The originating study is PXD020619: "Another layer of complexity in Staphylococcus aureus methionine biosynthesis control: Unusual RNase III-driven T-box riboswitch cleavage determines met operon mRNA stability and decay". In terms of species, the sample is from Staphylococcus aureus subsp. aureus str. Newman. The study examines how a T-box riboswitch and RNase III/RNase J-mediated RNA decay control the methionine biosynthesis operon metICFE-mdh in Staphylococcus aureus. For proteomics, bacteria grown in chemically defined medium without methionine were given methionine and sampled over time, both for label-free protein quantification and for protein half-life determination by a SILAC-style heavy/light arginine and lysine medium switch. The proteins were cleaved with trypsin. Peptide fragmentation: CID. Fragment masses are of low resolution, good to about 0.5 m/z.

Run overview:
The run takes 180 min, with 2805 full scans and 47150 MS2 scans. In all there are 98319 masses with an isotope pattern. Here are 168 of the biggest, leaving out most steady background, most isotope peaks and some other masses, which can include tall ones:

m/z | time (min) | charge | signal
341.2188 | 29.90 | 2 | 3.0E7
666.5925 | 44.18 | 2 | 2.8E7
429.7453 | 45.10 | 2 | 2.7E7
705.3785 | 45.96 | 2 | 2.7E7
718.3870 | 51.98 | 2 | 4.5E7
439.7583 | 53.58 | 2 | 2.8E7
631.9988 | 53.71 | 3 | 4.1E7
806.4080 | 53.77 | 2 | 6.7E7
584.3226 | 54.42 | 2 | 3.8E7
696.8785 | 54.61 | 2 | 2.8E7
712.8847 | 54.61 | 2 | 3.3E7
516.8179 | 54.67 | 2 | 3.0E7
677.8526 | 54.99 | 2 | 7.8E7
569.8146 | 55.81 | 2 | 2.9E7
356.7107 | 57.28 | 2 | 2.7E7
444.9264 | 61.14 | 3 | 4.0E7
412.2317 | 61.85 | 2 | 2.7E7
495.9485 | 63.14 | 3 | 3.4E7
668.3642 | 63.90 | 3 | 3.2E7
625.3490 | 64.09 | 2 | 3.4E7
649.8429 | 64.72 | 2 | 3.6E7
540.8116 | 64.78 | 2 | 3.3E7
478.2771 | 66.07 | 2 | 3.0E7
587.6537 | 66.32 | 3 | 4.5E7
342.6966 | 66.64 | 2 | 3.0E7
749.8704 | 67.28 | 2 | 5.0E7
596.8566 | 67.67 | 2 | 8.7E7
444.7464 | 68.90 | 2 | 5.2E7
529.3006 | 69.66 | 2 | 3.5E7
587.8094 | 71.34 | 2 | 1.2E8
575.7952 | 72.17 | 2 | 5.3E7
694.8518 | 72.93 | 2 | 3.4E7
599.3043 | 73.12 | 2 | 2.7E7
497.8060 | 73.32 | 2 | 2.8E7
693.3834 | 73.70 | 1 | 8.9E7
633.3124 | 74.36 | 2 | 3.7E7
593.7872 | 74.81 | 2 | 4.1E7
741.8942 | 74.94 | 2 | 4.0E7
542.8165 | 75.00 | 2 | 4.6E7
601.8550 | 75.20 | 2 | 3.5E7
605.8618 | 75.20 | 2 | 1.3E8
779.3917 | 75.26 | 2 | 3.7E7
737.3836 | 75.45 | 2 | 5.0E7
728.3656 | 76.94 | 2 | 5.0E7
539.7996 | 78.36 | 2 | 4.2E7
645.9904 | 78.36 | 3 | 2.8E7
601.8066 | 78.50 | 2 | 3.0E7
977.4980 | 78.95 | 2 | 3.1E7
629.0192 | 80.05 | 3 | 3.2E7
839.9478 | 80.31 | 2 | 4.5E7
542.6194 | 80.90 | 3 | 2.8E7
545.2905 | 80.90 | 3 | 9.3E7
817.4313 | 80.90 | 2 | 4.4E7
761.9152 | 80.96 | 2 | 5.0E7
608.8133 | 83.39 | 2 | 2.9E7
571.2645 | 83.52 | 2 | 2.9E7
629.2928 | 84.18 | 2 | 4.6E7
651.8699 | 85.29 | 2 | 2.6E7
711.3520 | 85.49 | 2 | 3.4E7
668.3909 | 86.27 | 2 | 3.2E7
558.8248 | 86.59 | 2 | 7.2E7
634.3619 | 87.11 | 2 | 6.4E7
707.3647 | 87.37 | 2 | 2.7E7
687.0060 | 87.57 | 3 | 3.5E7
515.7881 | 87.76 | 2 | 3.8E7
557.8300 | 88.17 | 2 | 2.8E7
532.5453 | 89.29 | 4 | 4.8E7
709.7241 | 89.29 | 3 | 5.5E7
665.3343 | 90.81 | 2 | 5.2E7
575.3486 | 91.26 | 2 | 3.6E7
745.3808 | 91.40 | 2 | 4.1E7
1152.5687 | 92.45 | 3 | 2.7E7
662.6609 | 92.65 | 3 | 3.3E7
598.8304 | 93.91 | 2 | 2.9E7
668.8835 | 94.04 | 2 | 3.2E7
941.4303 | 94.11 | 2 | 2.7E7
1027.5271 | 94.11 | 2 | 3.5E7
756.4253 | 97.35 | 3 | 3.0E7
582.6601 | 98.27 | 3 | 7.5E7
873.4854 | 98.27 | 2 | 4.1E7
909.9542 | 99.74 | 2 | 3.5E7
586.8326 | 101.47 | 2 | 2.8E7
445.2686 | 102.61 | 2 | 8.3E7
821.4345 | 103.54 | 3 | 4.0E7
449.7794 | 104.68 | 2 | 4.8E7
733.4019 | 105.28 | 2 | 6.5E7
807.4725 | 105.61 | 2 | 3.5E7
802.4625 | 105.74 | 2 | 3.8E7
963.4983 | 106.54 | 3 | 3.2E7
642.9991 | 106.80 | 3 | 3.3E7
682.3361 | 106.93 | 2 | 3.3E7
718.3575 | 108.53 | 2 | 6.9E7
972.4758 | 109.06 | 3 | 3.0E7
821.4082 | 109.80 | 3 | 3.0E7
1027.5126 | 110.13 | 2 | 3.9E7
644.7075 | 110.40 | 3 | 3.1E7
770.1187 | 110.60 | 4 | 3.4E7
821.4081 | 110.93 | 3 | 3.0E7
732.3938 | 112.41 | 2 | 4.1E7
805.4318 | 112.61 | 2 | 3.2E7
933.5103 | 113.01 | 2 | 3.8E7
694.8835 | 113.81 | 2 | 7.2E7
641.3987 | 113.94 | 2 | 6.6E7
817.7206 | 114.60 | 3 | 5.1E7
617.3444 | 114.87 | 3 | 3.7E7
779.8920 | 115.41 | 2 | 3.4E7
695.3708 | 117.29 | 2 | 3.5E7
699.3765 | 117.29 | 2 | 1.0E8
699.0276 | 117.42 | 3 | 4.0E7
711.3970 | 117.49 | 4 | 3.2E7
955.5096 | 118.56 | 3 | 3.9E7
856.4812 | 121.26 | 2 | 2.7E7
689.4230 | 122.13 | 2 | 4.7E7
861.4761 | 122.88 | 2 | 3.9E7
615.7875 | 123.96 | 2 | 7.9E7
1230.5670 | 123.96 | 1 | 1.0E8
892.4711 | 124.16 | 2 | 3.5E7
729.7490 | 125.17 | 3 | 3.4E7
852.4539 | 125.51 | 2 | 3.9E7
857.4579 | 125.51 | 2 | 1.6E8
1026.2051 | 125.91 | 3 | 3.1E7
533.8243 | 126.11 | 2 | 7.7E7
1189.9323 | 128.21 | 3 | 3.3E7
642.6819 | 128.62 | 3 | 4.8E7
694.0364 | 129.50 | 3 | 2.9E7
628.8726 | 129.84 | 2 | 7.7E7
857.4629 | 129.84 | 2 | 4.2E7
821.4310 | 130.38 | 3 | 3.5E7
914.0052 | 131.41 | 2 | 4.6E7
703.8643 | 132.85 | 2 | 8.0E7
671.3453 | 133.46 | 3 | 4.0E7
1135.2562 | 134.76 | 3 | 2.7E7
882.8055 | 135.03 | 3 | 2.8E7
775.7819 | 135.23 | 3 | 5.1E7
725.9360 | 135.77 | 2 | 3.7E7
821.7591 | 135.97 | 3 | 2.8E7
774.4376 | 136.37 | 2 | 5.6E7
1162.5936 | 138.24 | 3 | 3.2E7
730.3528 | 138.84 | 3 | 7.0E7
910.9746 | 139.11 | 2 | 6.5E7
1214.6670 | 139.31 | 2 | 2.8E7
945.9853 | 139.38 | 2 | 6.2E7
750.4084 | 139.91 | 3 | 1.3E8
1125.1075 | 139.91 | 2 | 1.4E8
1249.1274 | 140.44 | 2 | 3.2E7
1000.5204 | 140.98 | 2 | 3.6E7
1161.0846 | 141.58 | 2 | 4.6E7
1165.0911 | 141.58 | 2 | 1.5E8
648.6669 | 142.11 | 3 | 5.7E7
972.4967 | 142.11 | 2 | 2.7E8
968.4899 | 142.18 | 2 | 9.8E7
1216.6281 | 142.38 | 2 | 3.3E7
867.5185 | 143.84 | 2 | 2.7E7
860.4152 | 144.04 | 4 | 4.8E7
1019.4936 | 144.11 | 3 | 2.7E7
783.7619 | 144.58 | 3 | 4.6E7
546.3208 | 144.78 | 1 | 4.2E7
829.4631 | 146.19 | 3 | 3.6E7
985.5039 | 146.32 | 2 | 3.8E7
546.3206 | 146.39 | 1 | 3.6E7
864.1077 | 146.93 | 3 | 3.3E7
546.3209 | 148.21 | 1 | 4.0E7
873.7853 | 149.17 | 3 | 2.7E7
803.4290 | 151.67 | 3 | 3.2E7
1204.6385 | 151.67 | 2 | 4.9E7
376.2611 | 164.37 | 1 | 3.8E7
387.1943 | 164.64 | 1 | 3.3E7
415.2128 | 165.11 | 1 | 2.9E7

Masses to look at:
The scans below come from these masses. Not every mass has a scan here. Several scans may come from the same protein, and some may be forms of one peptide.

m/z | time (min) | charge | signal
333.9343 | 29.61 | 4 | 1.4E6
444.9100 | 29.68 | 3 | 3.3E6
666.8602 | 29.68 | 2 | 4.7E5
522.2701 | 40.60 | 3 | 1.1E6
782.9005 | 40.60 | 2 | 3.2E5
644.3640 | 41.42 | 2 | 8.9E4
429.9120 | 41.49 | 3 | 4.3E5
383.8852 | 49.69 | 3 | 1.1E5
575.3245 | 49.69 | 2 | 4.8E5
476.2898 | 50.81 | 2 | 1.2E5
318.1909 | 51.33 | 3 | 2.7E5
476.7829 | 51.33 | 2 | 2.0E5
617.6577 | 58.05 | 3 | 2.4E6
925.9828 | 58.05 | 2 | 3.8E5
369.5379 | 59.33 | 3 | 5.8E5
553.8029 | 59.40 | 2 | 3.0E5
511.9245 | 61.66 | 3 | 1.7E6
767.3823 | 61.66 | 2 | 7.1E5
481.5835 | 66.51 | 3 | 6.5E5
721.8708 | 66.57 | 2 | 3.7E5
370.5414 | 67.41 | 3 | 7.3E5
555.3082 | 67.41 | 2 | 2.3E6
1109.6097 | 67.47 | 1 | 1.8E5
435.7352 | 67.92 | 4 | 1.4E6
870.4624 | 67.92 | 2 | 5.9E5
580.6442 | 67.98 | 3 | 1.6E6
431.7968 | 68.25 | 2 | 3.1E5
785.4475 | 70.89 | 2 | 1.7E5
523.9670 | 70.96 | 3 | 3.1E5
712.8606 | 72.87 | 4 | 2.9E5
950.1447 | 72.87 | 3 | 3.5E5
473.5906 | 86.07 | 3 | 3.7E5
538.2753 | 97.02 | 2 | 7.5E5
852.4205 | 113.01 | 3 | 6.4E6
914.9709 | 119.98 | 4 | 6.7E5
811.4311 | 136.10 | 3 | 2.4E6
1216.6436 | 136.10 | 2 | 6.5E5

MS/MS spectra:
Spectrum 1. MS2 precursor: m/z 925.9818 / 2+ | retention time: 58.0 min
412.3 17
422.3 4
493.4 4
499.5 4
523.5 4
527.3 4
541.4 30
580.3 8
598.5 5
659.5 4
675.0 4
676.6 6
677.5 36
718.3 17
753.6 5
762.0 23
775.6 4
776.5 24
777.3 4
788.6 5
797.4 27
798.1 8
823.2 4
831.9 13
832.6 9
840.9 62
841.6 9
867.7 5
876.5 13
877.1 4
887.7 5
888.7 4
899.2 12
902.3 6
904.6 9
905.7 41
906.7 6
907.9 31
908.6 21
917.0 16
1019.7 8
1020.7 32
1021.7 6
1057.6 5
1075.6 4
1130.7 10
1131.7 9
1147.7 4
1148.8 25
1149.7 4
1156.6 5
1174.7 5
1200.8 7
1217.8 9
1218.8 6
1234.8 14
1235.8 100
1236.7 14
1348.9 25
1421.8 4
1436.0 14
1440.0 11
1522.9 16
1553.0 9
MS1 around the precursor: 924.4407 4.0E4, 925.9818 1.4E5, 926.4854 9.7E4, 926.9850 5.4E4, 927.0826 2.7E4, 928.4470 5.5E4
Assignment: VASASSLSQDEVK[+8.0142]ELNR[+10.0083]
Reliability: very high
Source protein: HTH-type transcriptional regulator MgrA (mgrA, P0C1S0)
Peak assignments:
412.3 → y3
523.5 → y4-H2O
541.4 → y4
598.5 → b7-H2O
659.5 → y5-H2O
675.0 → y11++
677.5 → y5
762.0 → y13++
776.5 → y6
797.4 → y14++
840.9 → y15++
876.5 → y16++
887.7 → y7-H2O
905.7 → y7
906.7 → y7 iso1
917.0 → precursor-H2O++
1020.7 → y8
1021.7 → y8 iso1
1057.6 → b11-H2O
1075.6 → b11
1130.7 → y9-H2O
1148.8 → y9
1149.7 → y9 iso1
1156.6 → b12-H2O
1174.7 → b12
1217.8 → y10-H2O
1235.8 → y10
1236.7 → y10 iso1
1348.9 → y11
1421.8 → b14-H2O
1436.0 → y12
1440.0 → b14
1522.9 → y13
1553.0 → b15

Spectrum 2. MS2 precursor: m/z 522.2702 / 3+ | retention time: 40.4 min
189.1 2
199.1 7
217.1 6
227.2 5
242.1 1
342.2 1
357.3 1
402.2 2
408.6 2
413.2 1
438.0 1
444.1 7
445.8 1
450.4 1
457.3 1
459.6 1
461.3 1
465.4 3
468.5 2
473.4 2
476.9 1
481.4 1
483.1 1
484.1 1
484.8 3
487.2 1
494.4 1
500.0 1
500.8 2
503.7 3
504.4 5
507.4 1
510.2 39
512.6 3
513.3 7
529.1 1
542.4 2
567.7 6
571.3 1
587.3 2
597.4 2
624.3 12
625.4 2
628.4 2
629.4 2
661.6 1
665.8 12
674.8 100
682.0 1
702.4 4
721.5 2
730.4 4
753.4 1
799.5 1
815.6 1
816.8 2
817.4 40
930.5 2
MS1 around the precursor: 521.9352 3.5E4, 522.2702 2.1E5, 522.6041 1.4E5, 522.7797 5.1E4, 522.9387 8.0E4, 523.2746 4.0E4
Assignment: SETIR[+10.0083]PELSNASDK[+8.0142]
Reliability: very high
Source protein: HTH-type transcriptional regulator MgrA (mgrA, P0C1S0)
Peak assignments:
189.1 → a2
199.1 → b2-H2O
217.1 → b2
484.8 → y9++
542.4 → y5
567.7 → y10++
624.3 → y11++
665.8 → y12-H2O++
674.8 → y12++
730.4 → y13-H2O++

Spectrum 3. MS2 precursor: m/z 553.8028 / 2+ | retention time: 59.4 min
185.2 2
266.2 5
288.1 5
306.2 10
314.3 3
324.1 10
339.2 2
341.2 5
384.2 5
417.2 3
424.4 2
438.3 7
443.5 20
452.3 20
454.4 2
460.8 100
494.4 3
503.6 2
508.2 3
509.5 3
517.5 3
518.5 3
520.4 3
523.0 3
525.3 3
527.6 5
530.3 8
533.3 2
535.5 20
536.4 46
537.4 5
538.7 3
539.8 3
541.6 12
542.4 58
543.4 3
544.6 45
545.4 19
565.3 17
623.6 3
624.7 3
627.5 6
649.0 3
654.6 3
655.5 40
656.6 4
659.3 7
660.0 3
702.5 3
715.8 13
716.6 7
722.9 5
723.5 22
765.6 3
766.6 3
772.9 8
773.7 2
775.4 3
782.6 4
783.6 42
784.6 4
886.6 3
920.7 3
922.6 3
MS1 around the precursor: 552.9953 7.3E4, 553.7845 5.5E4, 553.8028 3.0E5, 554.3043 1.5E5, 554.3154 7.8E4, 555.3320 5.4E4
Assignment: GEHQLPLFR[+10.0083]
Reliability: very high
Source protein: Glutathione peroxidase homolog BsaA (bsaA, P64290)
Peak assignments:
185.2 → y1
306.2 → b3-H2O
314.3 → y2-H2O
324.1 → b3
452.3 → b4
460.8 → y7++
542.4 → y4
543.4 → y4 iso1
544.6 → precursor-H2O++
565.3 → b5
655.5 → y5
656.6 → y5 iso1
765.6 → y6-H2O
766.6 → y6-NH3
775.4 → b7
783.6 → y6
784.6 → y6 iso1
920.7 → y7
922.6 → b8

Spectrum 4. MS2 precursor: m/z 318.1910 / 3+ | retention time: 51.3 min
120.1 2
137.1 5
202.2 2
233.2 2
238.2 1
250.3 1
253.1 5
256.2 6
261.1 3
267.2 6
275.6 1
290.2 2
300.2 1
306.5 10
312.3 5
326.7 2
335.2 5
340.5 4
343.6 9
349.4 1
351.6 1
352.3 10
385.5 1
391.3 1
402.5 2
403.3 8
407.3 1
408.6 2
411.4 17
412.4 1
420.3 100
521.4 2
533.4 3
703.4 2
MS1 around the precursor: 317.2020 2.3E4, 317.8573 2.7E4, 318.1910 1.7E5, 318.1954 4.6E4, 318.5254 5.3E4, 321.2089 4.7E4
Assignment: IK[+8.0142]WNFTK[+8.0142]
Reliability: very high
Source protein: Glutathione peroxidase homolog BsaA (bsaA, P64290)
Peak assignments:
120.1 → imm F
137.1 → y1-H2O
202.2 → y3++
256.2 → y2
312.3 → precursor-H2O+++
343.6 → y5-H2O++ or y5-NH3++
352.3 → y5++
403.3 → y3
411.4 → y6-H2O++
420.3 → y6++
533.4 → b4-NH3
703.4 → y5

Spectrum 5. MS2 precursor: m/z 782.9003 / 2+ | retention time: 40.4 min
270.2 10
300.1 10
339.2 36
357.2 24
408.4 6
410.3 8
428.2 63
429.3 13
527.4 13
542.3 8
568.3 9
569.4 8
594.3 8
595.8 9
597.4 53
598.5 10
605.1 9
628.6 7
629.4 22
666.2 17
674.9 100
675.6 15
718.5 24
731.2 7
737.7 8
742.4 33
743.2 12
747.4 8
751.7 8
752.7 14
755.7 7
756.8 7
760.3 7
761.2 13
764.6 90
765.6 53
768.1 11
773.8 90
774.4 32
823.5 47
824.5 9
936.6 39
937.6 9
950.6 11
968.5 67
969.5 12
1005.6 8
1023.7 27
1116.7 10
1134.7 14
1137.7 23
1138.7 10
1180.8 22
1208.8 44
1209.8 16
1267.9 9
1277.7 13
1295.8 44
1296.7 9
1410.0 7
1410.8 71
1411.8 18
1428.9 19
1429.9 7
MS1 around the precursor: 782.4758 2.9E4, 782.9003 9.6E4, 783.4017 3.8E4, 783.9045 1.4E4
Assignment: SETIR[+10.0083]PELSNASDK[+8.0142]
Reliability: very high
Source protein: HTH-type transcriptional regulator MgrA (mgrA, P0C1S0)
Peak assignments:
270.2 → y2
357.2 → y3
410.3 → y4-H2O
428.2 → y4
429.3 → y4 iso1
542.3 → y5
597.4 → b5
598.5 → b5 iso1
605.1 → b11++
629.4 → y6
666.2 → y12-H2O++
674.9 → y12++
742.4 → y7
743.2 → y7 iso1
773.8 → precursor-H2O++
823.5 → b7
824.5 → b7 iso1
936.6 → b8
937.6 → b8 iso1
950.6 → y9-H2O
968.5 → y9
969.5 → y9 iso1
1005.6 → b9-H2O
1023.7 → b9
1116.7 → y10-H2O
1134.7 → y10
1137.7 → b10
1138.7 → b10 iso1
1208.8 → b11
1209.8 → b11 iso1
1277.7 → b12-H2O
1295.8 → b12
1296.7 → b12 iso1
1410.8 → b13
1411.8 → b13 iso1

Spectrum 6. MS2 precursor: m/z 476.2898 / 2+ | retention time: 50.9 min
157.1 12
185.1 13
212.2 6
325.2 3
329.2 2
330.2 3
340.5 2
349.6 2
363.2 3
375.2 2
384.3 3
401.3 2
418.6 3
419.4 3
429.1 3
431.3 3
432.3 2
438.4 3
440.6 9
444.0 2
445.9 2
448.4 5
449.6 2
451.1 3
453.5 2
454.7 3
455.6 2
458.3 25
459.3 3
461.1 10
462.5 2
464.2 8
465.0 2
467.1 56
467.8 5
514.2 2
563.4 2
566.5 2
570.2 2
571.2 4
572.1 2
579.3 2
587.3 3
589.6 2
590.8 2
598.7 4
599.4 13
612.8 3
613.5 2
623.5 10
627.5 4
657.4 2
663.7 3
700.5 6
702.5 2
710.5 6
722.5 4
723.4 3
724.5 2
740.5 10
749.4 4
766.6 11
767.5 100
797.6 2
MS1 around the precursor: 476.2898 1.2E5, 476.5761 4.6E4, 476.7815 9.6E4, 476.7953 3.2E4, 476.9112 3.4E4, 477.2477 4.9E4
Assignment: AIGSGQLLGK[+8.0142]
Reliability: very high
Source protein: Cell division protein (NWMN_1988, A0A0H3K9L0)
Peak assignments:
157.1 → a2
185.1 → b2
212.2 → y2
325.2 → y3
329.2 → b4
384.3 → y8++
438.4 → y4
467.1 → precursor-H2O++
599.4 → a7
623.5 → y6
627.5 → b7
710.5 → y7
722.5 → b8-H2O
740.5 → b8
749.4 → y8-H2O
767.5 → y8

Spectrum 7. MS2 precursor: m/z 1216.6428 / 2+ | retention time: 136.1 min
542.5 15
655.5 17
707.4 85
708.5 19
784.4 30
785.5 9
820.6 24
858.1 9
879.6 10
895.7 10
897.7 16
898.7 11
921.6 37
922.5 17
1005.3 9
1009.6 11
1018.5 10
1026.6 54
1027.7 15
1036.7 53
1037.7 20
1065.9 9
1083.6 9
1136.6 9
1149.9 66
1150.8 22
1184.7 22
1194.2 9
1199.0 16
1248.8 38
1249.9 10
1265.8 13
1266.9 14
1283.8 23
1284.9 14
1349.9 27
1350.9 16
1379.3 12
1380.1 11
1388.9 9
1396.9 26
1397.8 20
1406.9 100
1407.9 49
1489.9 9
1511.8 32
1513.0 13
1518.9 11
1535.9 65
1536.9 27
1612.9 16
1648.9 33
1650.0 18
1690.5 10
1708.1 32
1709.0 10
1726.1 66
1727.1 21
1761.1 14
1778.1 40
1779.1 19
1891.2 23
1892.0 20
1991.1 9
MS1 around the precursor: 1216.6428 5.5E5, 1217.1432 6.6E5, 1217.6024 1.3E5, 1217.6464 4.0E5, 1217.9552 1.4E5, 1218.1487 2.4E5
Assignment: AKQDVIELEGTVLDTLPNAMFK
Reliability: very high
Source protein: Translation initiation factor IF-1 (infA, A6QJ70)
Peak assignments:
542.5 → b5
655.5 → b6
707.4 → y6
708.5 → y6 iso1
784.4 → b7
785.5 → b7 iso1
820.6 → y7
879.6 → b8-H2O
897.7 → b8
898.7 → b8 iso1
921.6 → y8
922.5 → y8 iso1
1009.6 → b9-NH3
1026.6 → b9
1027.7 → b9 iso1
1036.7 → y9
1037.7 → y9 iso1
1083.6 → b10
1184.7 → b11
1248.8 → y11
1249.9 → y11 iso1
1265.8 → b12-H2O
1283.8 → b12
1284.9 → b12 iso1
1349.9 → y12
1350.9 → y12 iso1
1388.9 → y13-H2O
1396.9 → b13
1397.8 → b13 iso1
1406.9 → y13
1407.9 → y13 iso1
1511.8 → b14
1513.0 → b14 iso1
1518.9 → y14-NH3
1535.9 → y14
1536.9 → y14 iso1
1612.9 → b15
1648.9 → y15
1650.0 → y15 iso1
1708.1 → b16-H2O
1726.1 → b16
1727.1 → b16 iso1
1778.1 → y16
1779.1 → y16 iso1
1891.2 → y17
1892.0 → y17 iso1
1991.1 → b19-NH3

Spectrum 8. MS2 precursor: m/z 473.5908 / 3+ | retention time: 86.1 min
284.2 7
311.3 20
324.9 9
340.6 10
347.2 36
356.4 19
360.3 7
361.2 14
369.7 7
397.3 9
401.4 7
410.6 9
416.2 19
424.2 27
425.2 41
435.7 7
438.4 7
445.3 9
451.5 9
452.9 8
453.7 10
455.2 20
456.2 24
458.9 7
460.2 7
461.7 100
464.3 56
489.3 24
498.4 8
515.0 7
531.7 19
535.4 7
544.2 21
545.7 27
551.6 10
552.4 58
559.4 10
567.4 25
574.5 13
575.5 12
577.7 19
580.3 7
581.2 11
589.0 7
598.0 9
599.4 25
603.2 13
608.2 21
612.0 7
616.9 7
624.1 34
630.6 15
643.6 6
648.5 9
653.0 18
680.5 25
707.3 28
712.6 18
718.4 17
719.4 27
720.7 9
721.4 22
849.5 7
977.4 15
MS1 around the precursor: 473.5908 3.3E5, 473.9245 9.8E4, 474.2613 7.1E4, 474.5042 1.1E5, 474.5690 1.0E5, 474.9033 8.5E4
Assignment: ELMHDLQQIGVK[+8.0142]
Reliability: very high
Source protein: Isopentenyl-diphosphate delta-isomerase (fni, A6QJI7)
Peak assignments:
311.3 → y3
397.3 → y7++
424.2 → y4
425.2 → b7-H2O++
455.2 → y8++
498.4 → b8++
535.4 → y5-NH3
552.4 → y5
589.0 → y10++
608.2 → b5-H2O
624.1 → b11-H2O++
680.5 → y6
849.5 → b7-H2O

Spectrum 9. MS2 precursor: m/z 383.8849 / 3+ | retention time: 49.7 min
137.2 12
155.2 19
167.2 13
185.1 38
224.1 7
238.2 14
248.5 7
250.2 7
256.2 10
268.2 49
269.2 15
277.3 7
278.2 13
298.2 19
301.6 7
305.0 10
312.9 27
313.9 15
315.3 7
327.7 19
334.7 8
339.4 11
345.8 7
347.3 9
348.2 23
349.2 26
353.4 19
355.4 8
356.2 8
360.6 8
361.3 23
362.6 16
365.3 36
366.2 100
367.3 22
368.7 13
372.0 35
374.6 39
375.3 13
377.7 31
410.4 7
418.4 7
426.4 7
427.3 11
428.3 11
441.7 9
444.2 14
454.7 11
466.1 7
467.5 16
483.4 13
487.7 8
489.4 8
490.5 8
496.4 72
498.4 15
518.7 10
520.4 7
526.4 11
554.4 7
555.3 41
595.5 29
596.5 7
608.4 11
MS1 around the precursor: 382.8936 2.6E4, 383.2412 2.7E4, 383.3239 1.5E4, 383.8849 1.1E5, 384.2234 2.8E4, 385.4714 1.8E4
Assignment: R[+10.0083]MEQVDLIK[+8.0142]
Reliability: high
Source protein: HTH-type transcriptional regulator MgrA (mgrA, P0C1S0)
Peak assignments:
137.2 → y1-H2O
155.2 → y1
250.2 → y2-H2O
268.2 → y2
278.2 → b4++
298.2 → b2 or y5++
327.7 → b5++
427.3 → b3
441.7 → b7++
496.4 → y4
498.4 → b8++
555.3 → b4
595.5 → y5
596.5 → y5 iso1

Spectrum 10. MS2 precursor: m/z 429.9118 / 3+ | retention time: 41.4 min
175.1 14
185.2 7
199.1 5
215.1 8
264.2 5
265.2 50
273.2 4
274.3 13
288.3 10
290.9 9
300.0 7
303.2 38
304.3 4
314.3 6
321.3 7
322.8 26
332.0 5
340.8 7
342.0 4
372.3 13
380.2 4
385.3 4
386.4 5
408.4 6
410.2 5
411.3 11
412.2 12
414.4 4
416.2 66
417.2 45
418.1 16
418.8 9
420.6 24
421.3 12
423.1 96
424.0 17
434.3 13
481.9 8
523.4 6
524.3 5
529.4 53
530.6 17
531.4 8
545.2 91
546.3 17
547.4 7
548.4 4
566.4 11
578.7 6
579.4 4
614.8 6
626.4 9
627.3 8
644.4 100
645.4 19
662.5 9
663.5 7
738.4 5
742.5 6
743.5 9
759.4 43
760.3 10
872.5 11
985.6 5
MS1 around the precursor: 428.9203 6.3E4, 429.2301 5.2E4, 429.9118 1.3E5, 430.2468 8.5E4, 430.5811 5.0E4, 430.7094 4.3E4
Assignment: RMEQVDLIKR
Reliability: very high
Source protein: HTH-type transcriptional regulator MgrA (mgrA, P0C1S0)
Peak assignments:
175.1 → y1
265.2 → y4++
273.2 → b4++
288.3 → b2
303.2 → y2
322.8 → b5++ or y5++
372.3 → y6++
380.2 → b6++
416.2 → y3
529.4 → y4
545.2 → b4
546.3 → b4 iso1
566.4 → y9++
644.4 → y5
645.4 → y5 iso1
743.5 → y6
759.4 → b6
760.3 → b6 iso1
872.5 → b7
985.6 → b8

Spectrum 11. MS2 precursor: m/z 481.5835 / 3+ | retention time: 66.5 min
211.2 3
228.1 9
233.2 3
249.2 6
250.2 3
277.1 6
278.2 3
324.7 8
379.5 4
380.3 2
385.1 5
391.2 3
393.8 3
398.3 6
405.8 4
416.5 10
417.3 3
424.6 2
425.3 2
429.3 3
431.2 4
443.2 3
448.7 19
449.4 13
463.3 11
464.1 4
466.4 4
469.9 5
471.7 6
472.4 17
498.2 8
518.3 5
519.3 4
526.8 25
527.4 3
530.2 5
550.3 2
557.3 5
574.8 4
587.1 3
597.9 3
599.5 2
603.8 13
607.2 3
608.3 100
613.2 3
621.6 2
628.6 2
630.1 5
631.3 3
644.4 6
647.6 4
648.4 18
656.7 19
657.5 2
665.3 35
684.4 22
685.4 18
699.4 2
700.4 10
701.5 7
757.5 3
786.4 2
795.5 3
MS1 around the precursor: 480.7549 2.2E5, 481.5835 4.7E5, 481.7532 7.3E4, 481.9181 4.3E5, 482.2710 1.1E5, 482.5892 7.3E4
Assignment: LNYGVTFPMHQK[+8.0142]
Reliability: very high
Source protein: Glutathione peroxidase homolog BsaA (bsaA, P64290)
Peak assignments:
228.1 → b2
324.7 → b6++ or y5++
391.2 → b3
448.7 → y7++
526.8 → y9++
608.3 → y10++
648.4 → y5 or b6
665.3 → y11++

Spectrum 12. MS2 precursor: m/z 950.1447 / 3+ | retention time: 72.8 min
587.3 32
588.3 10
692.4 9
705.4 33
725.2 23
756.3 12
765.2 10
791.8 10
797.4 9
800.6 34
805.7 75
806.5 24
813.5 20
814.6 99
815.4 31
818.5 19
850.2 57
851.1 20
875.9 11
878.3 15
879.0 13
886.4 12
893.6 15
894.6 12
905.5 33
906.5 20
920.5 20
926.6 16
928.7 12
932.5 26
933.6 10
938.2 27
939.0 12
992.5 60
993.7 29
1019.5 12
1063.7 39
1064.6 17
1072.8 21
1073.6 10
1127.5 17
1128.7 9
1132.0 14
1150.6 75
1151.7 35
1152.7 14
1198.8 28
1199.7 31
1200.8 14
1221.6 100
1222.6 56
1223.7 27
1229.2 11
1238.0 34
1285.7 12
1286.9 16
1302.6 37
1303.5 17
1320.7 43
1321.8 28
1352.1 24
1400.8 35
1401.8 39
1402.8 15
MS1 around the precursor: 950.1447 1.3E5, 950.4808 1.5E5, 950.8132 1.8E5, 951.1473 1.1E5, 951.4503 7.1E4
Assignment: SETIRPELSNASDKVASASSLSQDEVK
Reliability: very high
Source protein: HTH-type transcriptional regulator MgrA (mgrA, P0C1S0)
Peak assignments:
587.3 → b5
588.3 → b5 iso1
705.4 → y6
725.2 → y14++
765.2 → b14++
813.5 → b7
814.6 → b15++
818.5 → y7
850.2 → b16++
893.6 → b17++
905.5 → y8
906.5 → y8 iso1
926.6 → b8
992.5 → y9
993.7 → y9 iso1
1063.7 → y10 or b21-H2O++
1072.8 → b21++
1127.5 → b10
1128.7 → b10 iso1
1150.6 → y11
1151.7 → y11 iso1
1221.6 → y12
1222.6 → y12 iso1
1238.0 → b24++
1285.7 → b12
1302.6 → b25++
1320.7 → y13
1321.8 → y13 iso1
1400.8 → b13
1401.8 → b13 iso1

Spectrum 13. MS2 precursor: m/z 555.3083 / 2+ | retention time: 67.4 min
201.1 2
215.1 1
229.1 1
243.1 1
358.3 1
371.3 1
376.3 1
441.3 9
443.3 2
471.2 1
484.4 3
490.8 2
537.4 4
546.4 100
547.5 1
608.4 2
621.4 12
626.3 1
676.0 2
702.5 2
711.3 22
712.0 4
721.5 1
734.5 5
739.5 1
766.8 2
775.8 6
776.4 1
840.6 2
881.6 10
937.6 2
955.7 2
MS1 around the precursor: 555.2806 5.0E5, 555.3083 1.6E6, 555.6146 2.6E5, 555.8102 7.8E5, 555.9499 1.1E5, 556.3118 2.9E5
Assignment: EVFIHLTDK[+8.0142]
Reliability: very high
Source protein: HTH-type transcriptional regulator MgrA (mgrA, P0C1S0)
Peak assignments:
371.3 → y3
441.3 → y7++
484.4 → y4
490.8 → y8++
546.4 → precursor-H2O++
621.4 → y5
734.5 → y6
739.5 → b6
840.6 → b7
881.6 → y7
937.6 → b8-H2O

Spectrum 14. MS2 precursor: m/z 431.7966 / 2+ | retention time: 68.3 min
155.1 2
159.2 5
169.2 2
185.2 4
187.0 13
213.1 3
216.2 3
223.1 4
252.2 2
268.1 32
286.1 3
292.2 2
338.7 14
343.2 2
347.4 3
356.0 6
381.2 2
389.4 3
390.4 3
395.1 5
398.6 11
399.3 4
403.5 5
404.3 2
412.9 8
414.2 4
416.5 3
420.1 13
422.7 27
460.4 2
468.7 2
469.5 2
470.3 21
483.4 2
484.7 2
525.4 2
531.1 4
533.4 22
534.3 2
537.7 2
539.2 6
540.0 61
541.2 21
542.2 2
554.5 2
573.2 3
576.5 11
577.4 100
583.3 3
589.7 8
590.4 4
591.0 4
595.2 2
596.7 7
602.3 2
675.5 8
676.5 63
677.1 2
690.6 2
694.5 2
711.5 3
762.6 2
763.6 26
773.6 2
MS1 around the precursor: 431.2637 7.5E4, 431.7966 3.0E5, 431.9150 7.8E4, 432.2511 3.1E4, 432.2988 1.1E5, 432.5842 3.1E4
Assignment: VSVPVIIK[+8.0142]
Reliability: very high
Source protein: Isopentenyl-diphosphate delta-isomerase (fni, A6QJI7)
Peak assignments:
159.2 → a2
187.0 → b2
268.1 → y2
286.1 → b3
338.7 → y6++
381.2 → y3
422.7 → precursor-H2O++
577.4 → y5
676.5 → y6
763.6 → y7

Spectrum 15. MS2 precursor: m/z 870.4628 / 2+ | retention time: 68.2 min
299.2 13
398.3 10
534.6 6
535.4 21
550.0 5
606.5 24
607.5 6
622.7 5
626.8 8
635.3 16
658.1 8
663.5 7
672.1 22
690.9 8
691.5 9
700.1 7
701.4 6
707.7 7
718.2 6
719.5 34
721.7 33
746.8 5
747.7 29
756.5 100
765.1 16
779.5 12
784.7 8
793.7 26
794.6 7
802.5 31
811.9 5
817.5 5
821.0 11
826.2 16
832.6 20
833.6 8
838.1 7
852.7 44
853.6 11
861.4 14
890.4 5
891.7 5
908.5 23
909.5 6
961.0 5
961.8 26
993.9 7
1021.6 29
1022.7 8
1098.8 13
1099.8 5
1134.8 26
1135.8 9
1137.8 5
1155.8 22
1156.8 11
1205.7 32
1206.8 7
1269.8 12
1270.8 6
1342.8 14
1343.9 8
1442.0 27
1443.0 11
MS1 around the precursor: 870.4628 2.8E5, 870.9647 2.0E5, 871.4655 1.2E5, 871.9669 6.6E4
Assignment: VELENGHEILAHVSGK[+8.0142]
Reliability: very high
Source protein: Translation initiation factor IF-1 (infA, A6QJ70)
Peak assignments:
299.2 → y3
398.3 → y4
535.4 → y5
550.0 → y10++
606.5 → y6
607.5 → y6 iso1
635.3 → y12++
672.1 → b12++
700.1 → y13++
701.4 → y7-H2O
719.5 → y7
721.7 → b13++
756.5 → y14++
765.1 → b14++
779.5 → b7
821.0 → y15++
832.6 → y8
833.6 → y8 iso1
861.4 → precursor-H2O++
890.4 → b8-H2O
908.5 → b8
909.5 → b8 iso1
961.8 → y9
1021.6 → b9
1022.7 → b9 iso1
1098.8 → y10
1099.8 → y10 iso1
1134.8 → b10
1135.8 → b10 iso1
1137.8 → y11-H2O
1155.8 → y11
1156.8 → y11 iso1
1205.7 → b11
1206.8 → b11 iso1
1269.8 → y12
1270.8 → y12 iso1
1342.8 → b12
1343.9 → b12 iso1
1442.0 → b13
1443.0 → b13 iso1

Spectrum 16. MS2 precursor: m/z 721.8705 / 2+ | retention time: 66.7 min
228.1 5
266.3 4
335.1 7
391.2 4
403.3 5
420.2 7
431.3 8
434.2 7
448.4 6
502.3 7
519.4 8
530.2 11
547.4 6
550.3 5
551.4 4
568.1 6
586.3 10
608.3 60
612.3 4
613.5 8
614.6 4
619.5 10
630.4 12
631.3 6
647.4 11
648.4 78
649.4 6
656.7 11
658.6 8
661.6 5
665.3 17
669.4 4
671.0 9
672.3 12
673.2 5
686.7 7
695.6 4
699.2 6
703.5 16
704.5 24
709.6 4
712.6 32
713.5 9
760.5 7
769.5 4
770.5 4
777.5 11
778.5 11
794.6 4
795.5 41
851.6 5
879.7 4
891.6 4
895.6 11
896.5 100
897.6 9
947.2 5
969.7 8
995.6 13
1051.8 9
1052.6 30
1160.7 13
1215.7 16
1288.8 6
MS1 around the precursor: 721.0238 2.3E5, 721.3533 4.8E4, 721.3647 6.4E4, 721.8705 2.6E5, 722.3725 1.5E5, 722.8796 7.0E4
The same neutral mass as scan 11, at another charge and at about the same time. Recurring here: scan 11's b2, b3, y10++ and y11++.
Assignment: LNYGVTFPMHQK[+8.0142]
Reliability: very high
Source protein: Glutathione peroxidase homolog BsaA (bsaA, P64290)
Peak assignments:
228.1 → b2
266.3 → y2-NH3
391.2 → b3
403.3 → y3-NH3
431.3 → b4-NH3
448.4 → b4
519.4 → a5
547.4 → b5
551.4 → y4
608.3 → y10++
630.4 → b6-H2O or y5-H2O
648.4 → y5 or b6
665.3 → y11++
712.6 → precursor-H2O++
777.5 → b7-H2O
795.5 → y6
896.5 → y7
897.6 → y7 iso1
995.6 → y8
1052.6 → y9
1160.7 → b10
1215.7 → y10
1288.8 → b11

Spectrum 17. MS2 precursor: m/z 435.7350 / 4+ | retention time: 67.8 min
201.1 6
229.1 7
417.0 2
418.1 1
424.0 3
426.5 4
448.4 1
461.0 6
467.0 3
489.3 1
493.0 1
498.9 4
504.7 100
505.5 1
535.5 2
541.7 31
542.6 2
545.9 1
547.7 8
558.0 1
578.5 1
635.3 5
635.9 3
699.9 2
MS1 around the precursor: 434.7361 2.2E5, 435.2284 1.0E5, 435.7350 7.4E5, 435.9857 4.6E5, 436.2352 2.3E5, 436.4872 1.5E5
Assignment: VELENGHEILAHVSGK[+8.0142]
Reliability: very high
Source protein: Translation initiation factor IF-1 (infA, A6QJ70)
Peak assignments:
201.1 → a2
229.1 → b2
424.0 → y12+++
467.0 → y13+++
504.7 → y14+++
541.7 → y15-H2O+++ or y10-NH3++
547.7 → y15+++
635.3 → y12++

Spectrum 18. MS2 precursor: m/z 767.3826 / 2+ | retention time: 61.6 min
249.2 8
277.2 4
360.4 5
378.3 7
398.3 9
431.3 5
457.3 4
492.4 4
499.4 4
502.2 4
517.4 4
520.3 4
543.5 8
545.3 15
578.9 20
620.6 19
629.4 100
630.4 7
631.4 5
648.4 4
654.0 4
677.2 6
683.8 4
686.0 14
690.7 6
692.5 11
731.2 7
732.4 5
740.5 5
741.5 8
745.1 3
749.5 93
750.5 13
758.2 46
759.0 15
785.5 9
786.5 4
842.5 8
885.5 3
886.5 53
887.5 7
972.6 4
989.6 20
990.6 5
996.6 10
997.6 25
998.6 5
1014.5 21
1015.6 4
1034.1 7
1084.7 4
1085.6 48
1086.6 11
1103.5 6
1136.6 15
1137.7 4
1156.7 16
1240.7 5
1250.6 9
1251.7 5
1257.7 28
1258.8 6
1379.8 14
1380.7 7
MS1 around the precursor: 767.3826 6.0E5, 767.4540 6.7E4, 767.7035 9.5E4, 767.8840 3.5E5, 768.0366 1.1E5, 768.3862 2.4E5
Assignment: YLTAAQHGFFNEK[+8.0142]
Reliability: very high
Source protein: Glutathione peroxidase homolog BsaA (bsaA, P64290)
Peak assignments:
249.2 → a2
277.2 → b2
360.4 → b3-H2O
378.3 → b3
398.3 → y3
431.3 → b4-H2O
492.4 → a5
520.3 → b5
543.5 → y9++
545.3 → y4
578.9 → y10++
620.6 → y11-H2O++
629.4 → y11++
648.4 → b6
686.0 → y12++
692.5 → y5
749.5 → y6
750.5 → y6 iso1
758.2 → precursor-H2O++
785.5 → b7
786.5 → b7 iso1
842.5 → b8
886.5 → y7
887.5 → y7 iso1
972.6 → b9-NH3
989.6 → b9
990.6 → b9 iso1
996.6 → y8-H2O
997.6 → y8-NH3
998.6 → y8-NH3 iso1
1014.5 → y8
1015.6 → y8 iso1
1085.6 → y9
1086.6 → y9 iso1
1136.6 → b10
1137.7 → b10 iso1
1156.7 → y10
1240.7 → y11-NH3
1250.6 → b11
1251.7 → b11 iso1
1257.7 → y11
1258.8 → y11 iso1
1379.8 → b12
1380.7 → b12 iso1

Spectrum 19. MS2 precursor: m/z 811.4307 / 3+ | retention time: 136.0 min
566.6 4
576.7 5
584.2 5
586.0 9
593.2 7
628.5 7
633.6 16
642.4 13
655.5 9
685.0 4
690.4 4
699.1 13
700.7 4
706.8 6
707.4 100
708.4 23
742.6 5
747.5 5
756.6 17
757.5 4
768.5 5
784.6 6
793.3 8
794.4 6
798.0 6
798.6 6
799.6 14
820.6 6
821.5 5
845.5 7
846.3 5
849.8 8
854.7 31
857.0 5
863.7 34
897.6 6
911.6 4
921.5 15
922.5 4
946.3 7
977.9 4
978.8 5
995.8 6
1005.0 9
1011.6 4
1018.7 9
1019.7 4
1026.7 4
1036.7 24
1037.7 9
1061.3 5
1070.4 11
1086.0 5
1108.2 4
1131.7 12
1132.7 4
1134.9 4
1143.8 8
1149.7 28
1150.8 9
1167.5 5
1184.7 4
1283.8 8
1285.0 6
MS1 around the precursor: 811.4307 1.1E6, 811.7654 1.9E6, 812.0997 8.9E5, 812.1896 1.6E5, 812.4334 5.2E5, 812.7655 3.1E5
The same neutral mass as scan 7, in a different charge state and at about the same time. The peaks in common include that scan's b8, b9, b11, b12, y6, y7, y8 and y9.
Assignment: AKQDVIELEGTVLDTLPNAMFK
Reliability: very high
Source protein: Translation initiation factor IF-1 (infA, A6QJ70)
Peak assignments:
633.6 → b12-H2O++
642.4 → b12++
655.5 → b6
699.1 → b13++
707.4 → y6
708.4 → y6 iso1
756.6 → b14++
768.5 → y14++
784.6 → b7
820.6 → y7
854.7 → b16-H2O++
863.7 → b16++
897.6 → b8
921.5 → y8
922.5 → y8 iso1
946.3 → y17++
1005.0 → b19++
1018.7 → y9-H2O
1026.7 → b9
1036.7 → y9
1037.7 → y9 iso1
1070.4 → b20++
1131.7 → y10-H2O
1143.8 → b21++
1149.7 → y10
1150.8 → y10 iso1
1184.7 → b11
1283.8 → b12
1285.0 → b12 iso1

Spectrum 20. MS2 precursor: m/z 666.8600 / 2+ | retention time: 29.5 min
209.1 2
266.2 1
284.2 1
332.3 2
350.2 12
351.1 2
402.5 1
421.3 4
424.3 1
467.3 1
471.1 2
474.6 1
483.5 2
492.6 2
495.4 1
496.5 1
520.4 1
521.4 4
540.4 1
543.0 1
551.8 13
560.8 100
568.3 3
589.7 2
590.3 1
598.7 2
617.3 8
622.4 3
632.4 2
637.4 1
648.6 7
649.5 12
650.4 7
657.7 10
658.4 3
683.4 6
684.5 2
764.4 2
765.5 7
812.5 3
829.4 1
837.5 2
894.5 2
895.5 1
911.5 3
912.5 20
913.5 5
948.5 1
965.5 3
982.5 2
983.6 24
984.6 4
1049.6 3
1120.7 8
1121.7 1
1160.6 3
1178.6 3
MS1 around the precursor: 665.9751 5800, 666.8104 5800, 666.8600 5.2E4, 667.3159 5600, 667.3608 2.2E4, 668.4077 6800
Assignment: VIHAFDETK[+8.0142]EK[+8.0142]
Reliability: very high
Source protein: HTH-type transcriptional regulator MgrA (mgrA, P0C1S0)
Peak assignments:
284.2 → y2
332.3 → b3-H2O
350.2 → b3
351.1 → b3 iso1
421.3 → b4
521.4 → y4
551.8 → y9-H2O++
560.8 → y9++
568.3 → b5
617.3 → y10++
632.4 → y5-H2O
657.7 → precursor-H2O++
683.4 → b6
684.5 → b6 iso1
765.5 → y6
812.5 → b7
894.5 → y7-H2O
912.5 → y7
913.5 → b8
965.5 → y8-H2O
983.6 → y8
984.6 → y8 iso1
1049.6 → b9
1120.7 → y9
1121.7 → y9 iso1
1160.6 → b10-H2O
1178.6 → b10

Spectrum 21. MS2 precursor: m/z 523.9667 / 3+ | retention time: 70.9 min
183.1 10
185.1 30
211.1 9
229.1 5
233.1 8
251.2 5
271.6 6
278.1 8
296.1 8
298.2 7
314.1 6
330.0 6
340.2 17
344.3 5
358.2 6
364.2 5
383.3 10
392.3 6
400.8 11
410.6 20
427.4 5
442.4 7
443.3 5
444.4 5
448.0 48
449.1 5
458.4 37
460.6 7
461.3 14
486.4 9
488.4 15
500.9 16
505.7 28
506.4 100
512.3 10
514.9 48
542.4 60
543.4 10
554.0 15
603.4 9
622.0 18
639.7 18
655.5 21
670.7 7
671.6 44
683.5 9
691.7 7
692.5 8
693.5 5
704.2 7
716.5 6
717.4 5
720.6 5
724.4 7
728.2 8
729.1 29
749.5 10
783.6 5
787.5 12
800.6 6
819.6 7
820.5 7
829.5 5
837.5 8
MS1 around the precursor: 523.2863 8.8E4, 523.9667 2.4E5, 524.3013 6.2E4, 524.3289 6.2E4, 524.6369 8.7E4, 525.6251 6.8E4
Against scan 3, the neutral mass is about 463.29 Da heavier. Recurring here: scan 3's y1, y4, y5 and y6. Moved by the same mass: scan 3's b3 to 787.5 (b7 here).
Assignment: IDVK[+8.0142]GEHQLPLFR[+10.0083]
Reliability: very high
Source protein: Glutathione peroxidase homolog BsaA (bsaA, P64290)
Peak assignments:
185.1 → y1
211.1 → b2-H2O
229.1 → b2
392.3 → y6++
427.4 → y3-H2O
448.0 → y11+++
458.4 → b8++
486.4 → y12+++
514.9 → b9++
542.4 → y4
543.4 → y4 iso1
554.0 → y9++
622.0 → y10++
655.5 → y5
671.6 → y11++
729.1 → y12++
783.6 → y6
787.5 → b7

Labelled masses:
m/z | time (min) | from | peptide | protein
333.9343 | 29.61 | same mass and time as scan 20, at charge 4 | VIHAFDETK[+8.0142]EK[+8.0142] | mgrA
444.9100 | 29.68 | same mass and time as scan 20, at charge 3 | VIHAFDETK[+8.0142]EK[+8.0142] | mgrA
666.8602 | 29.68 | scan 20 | VIHAFDETK[+8.0142]EK[+8.0142] | mgrA
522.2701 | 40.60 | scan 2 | SETIR[+10.0083]PELSNASDK[+8.0142] | mgrA
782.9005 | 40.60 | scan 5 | SETIR[+10.0083]PELSNASDK[+8.0142] | mgrA
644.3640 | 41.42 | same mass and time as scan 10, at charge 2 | RMEQVDLIKR | mgrA
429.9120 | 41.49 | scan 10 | RMEQVDLIKR | mgrA
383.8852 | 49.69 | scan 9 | R[+10.0083]MEQVDLIK[+8.0142] | mgrA
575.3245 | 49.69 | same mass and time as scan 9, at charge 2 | R[+10.0083]MEQVDLIK[+8.0142] | mgrA
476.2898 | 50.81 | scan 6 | AIGSGQLLGK[+8.0142] | Cell division protein (A0A0H3K9L0)
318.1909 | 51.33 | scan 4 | IK[+8.0142]WNFTK[+8.0142] | bsaA
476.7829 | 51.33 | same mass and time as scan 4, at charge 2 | IK[+8.0142]WNFTK[+8.0142] | bsaA
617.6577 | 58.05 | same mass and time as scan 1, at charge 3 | VASASSLSQDEVK[+8.0142]ELNR[+10.0083] | mgrA
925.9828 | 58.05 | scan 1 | VASASSLSQDEVK[+8.0142]ELNR[+10.0083] | mgrA
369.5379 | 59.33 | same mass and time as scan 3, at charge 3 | GEHQLPLFR[+10.0083] | bsaA
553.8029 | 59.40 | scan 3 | GEHQLPLFR[+10.0083] | bsaA
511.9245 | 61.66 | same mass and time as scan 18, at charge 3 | YLTAAQHGFFNEK[+8.0142] | bsaA
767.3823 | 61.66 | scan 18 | YLTAAQHGFFNEK[+8.0142] | bsaA
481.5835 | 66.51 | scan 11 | LNYGVTFPMHQK[+8.0142] | bsaA
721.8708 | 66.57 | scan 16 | LNYGVTFPMHQK[+8.0142] | bsaA
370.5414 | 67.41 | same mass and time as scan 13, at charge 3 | EVFIHLTDK[+8.0142] | mgrA
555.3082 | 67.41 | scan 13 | EVFIHLTDK[+8.0142] | mgrA
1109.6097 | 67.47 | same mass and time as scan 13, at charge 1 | EVFIHLTDK[+8.0142] | mgrA
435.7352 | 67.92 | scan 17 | VELENGHEILAHVSGK[+8.0142] | infA
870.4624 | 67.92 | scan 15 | VELENGHEILAHVSGK[+8.0142] | infA
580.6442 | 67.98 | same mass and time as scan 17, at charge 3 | VELENGHEILAHVSGK[+8.0142] | infA
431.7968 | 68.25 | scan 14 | VSVPVIIK[+8.0142] | fni
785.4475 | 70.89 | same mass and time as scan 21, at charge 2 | IDVK[+8.0142]GEHQLPLFR[+10.0083] | bsaA
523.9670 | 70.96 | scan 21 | IDVK[+8.0142]GEHQLPLFR[+10.0083] | bsaA
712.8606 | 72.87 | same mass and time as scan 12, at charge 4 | SETIRPELSNASDKVASASSLSQDEVK | mgrA
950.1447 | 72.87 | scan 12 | SETIRPELSNASDKVASASSLSQDEVK | mgrA
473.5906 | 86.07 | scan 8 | ELMHDLQQIGVK[+8.0142] | fni
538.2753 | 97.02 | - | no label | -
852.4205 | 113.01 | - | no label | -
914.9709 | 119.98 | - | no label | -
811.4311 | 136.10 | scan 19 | AKQDVIELEGTVLDTLPNAMFK | infA
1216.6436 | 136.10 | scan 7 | AKQDVIELEGTVLDTLPNAMFK | infA

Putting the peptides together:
- Scans 1, 2, 5, 9, 10, 12, 13 and 20: 7 peptides of HTH-type transcriptional regulator MgrA (mgrA, P0C1S0). These scans cover residues 75-84, 93-132 and 137-147 of its 147 residues.
- Scans 3, 4, 11, 16, 18 and 21: 5 peptides of Glutathione peroxidase homolog BsaA (bsaA, P64290). These scans cover residues 84-128 of its 158 residues.
- Scans 7, 15, 17 and 19: 2 peptides of Translation initiation factor IF-1 (infA, A6QJ70). These scans cover residues 2-39 of its 72 residues.
- Scans 8 and 14: 2 peptides of Isopentenyl-diphosphate delta-isomerase (fni, A6QJI7). These scans cover residues 179-186 and 195-206 of its 349 residues.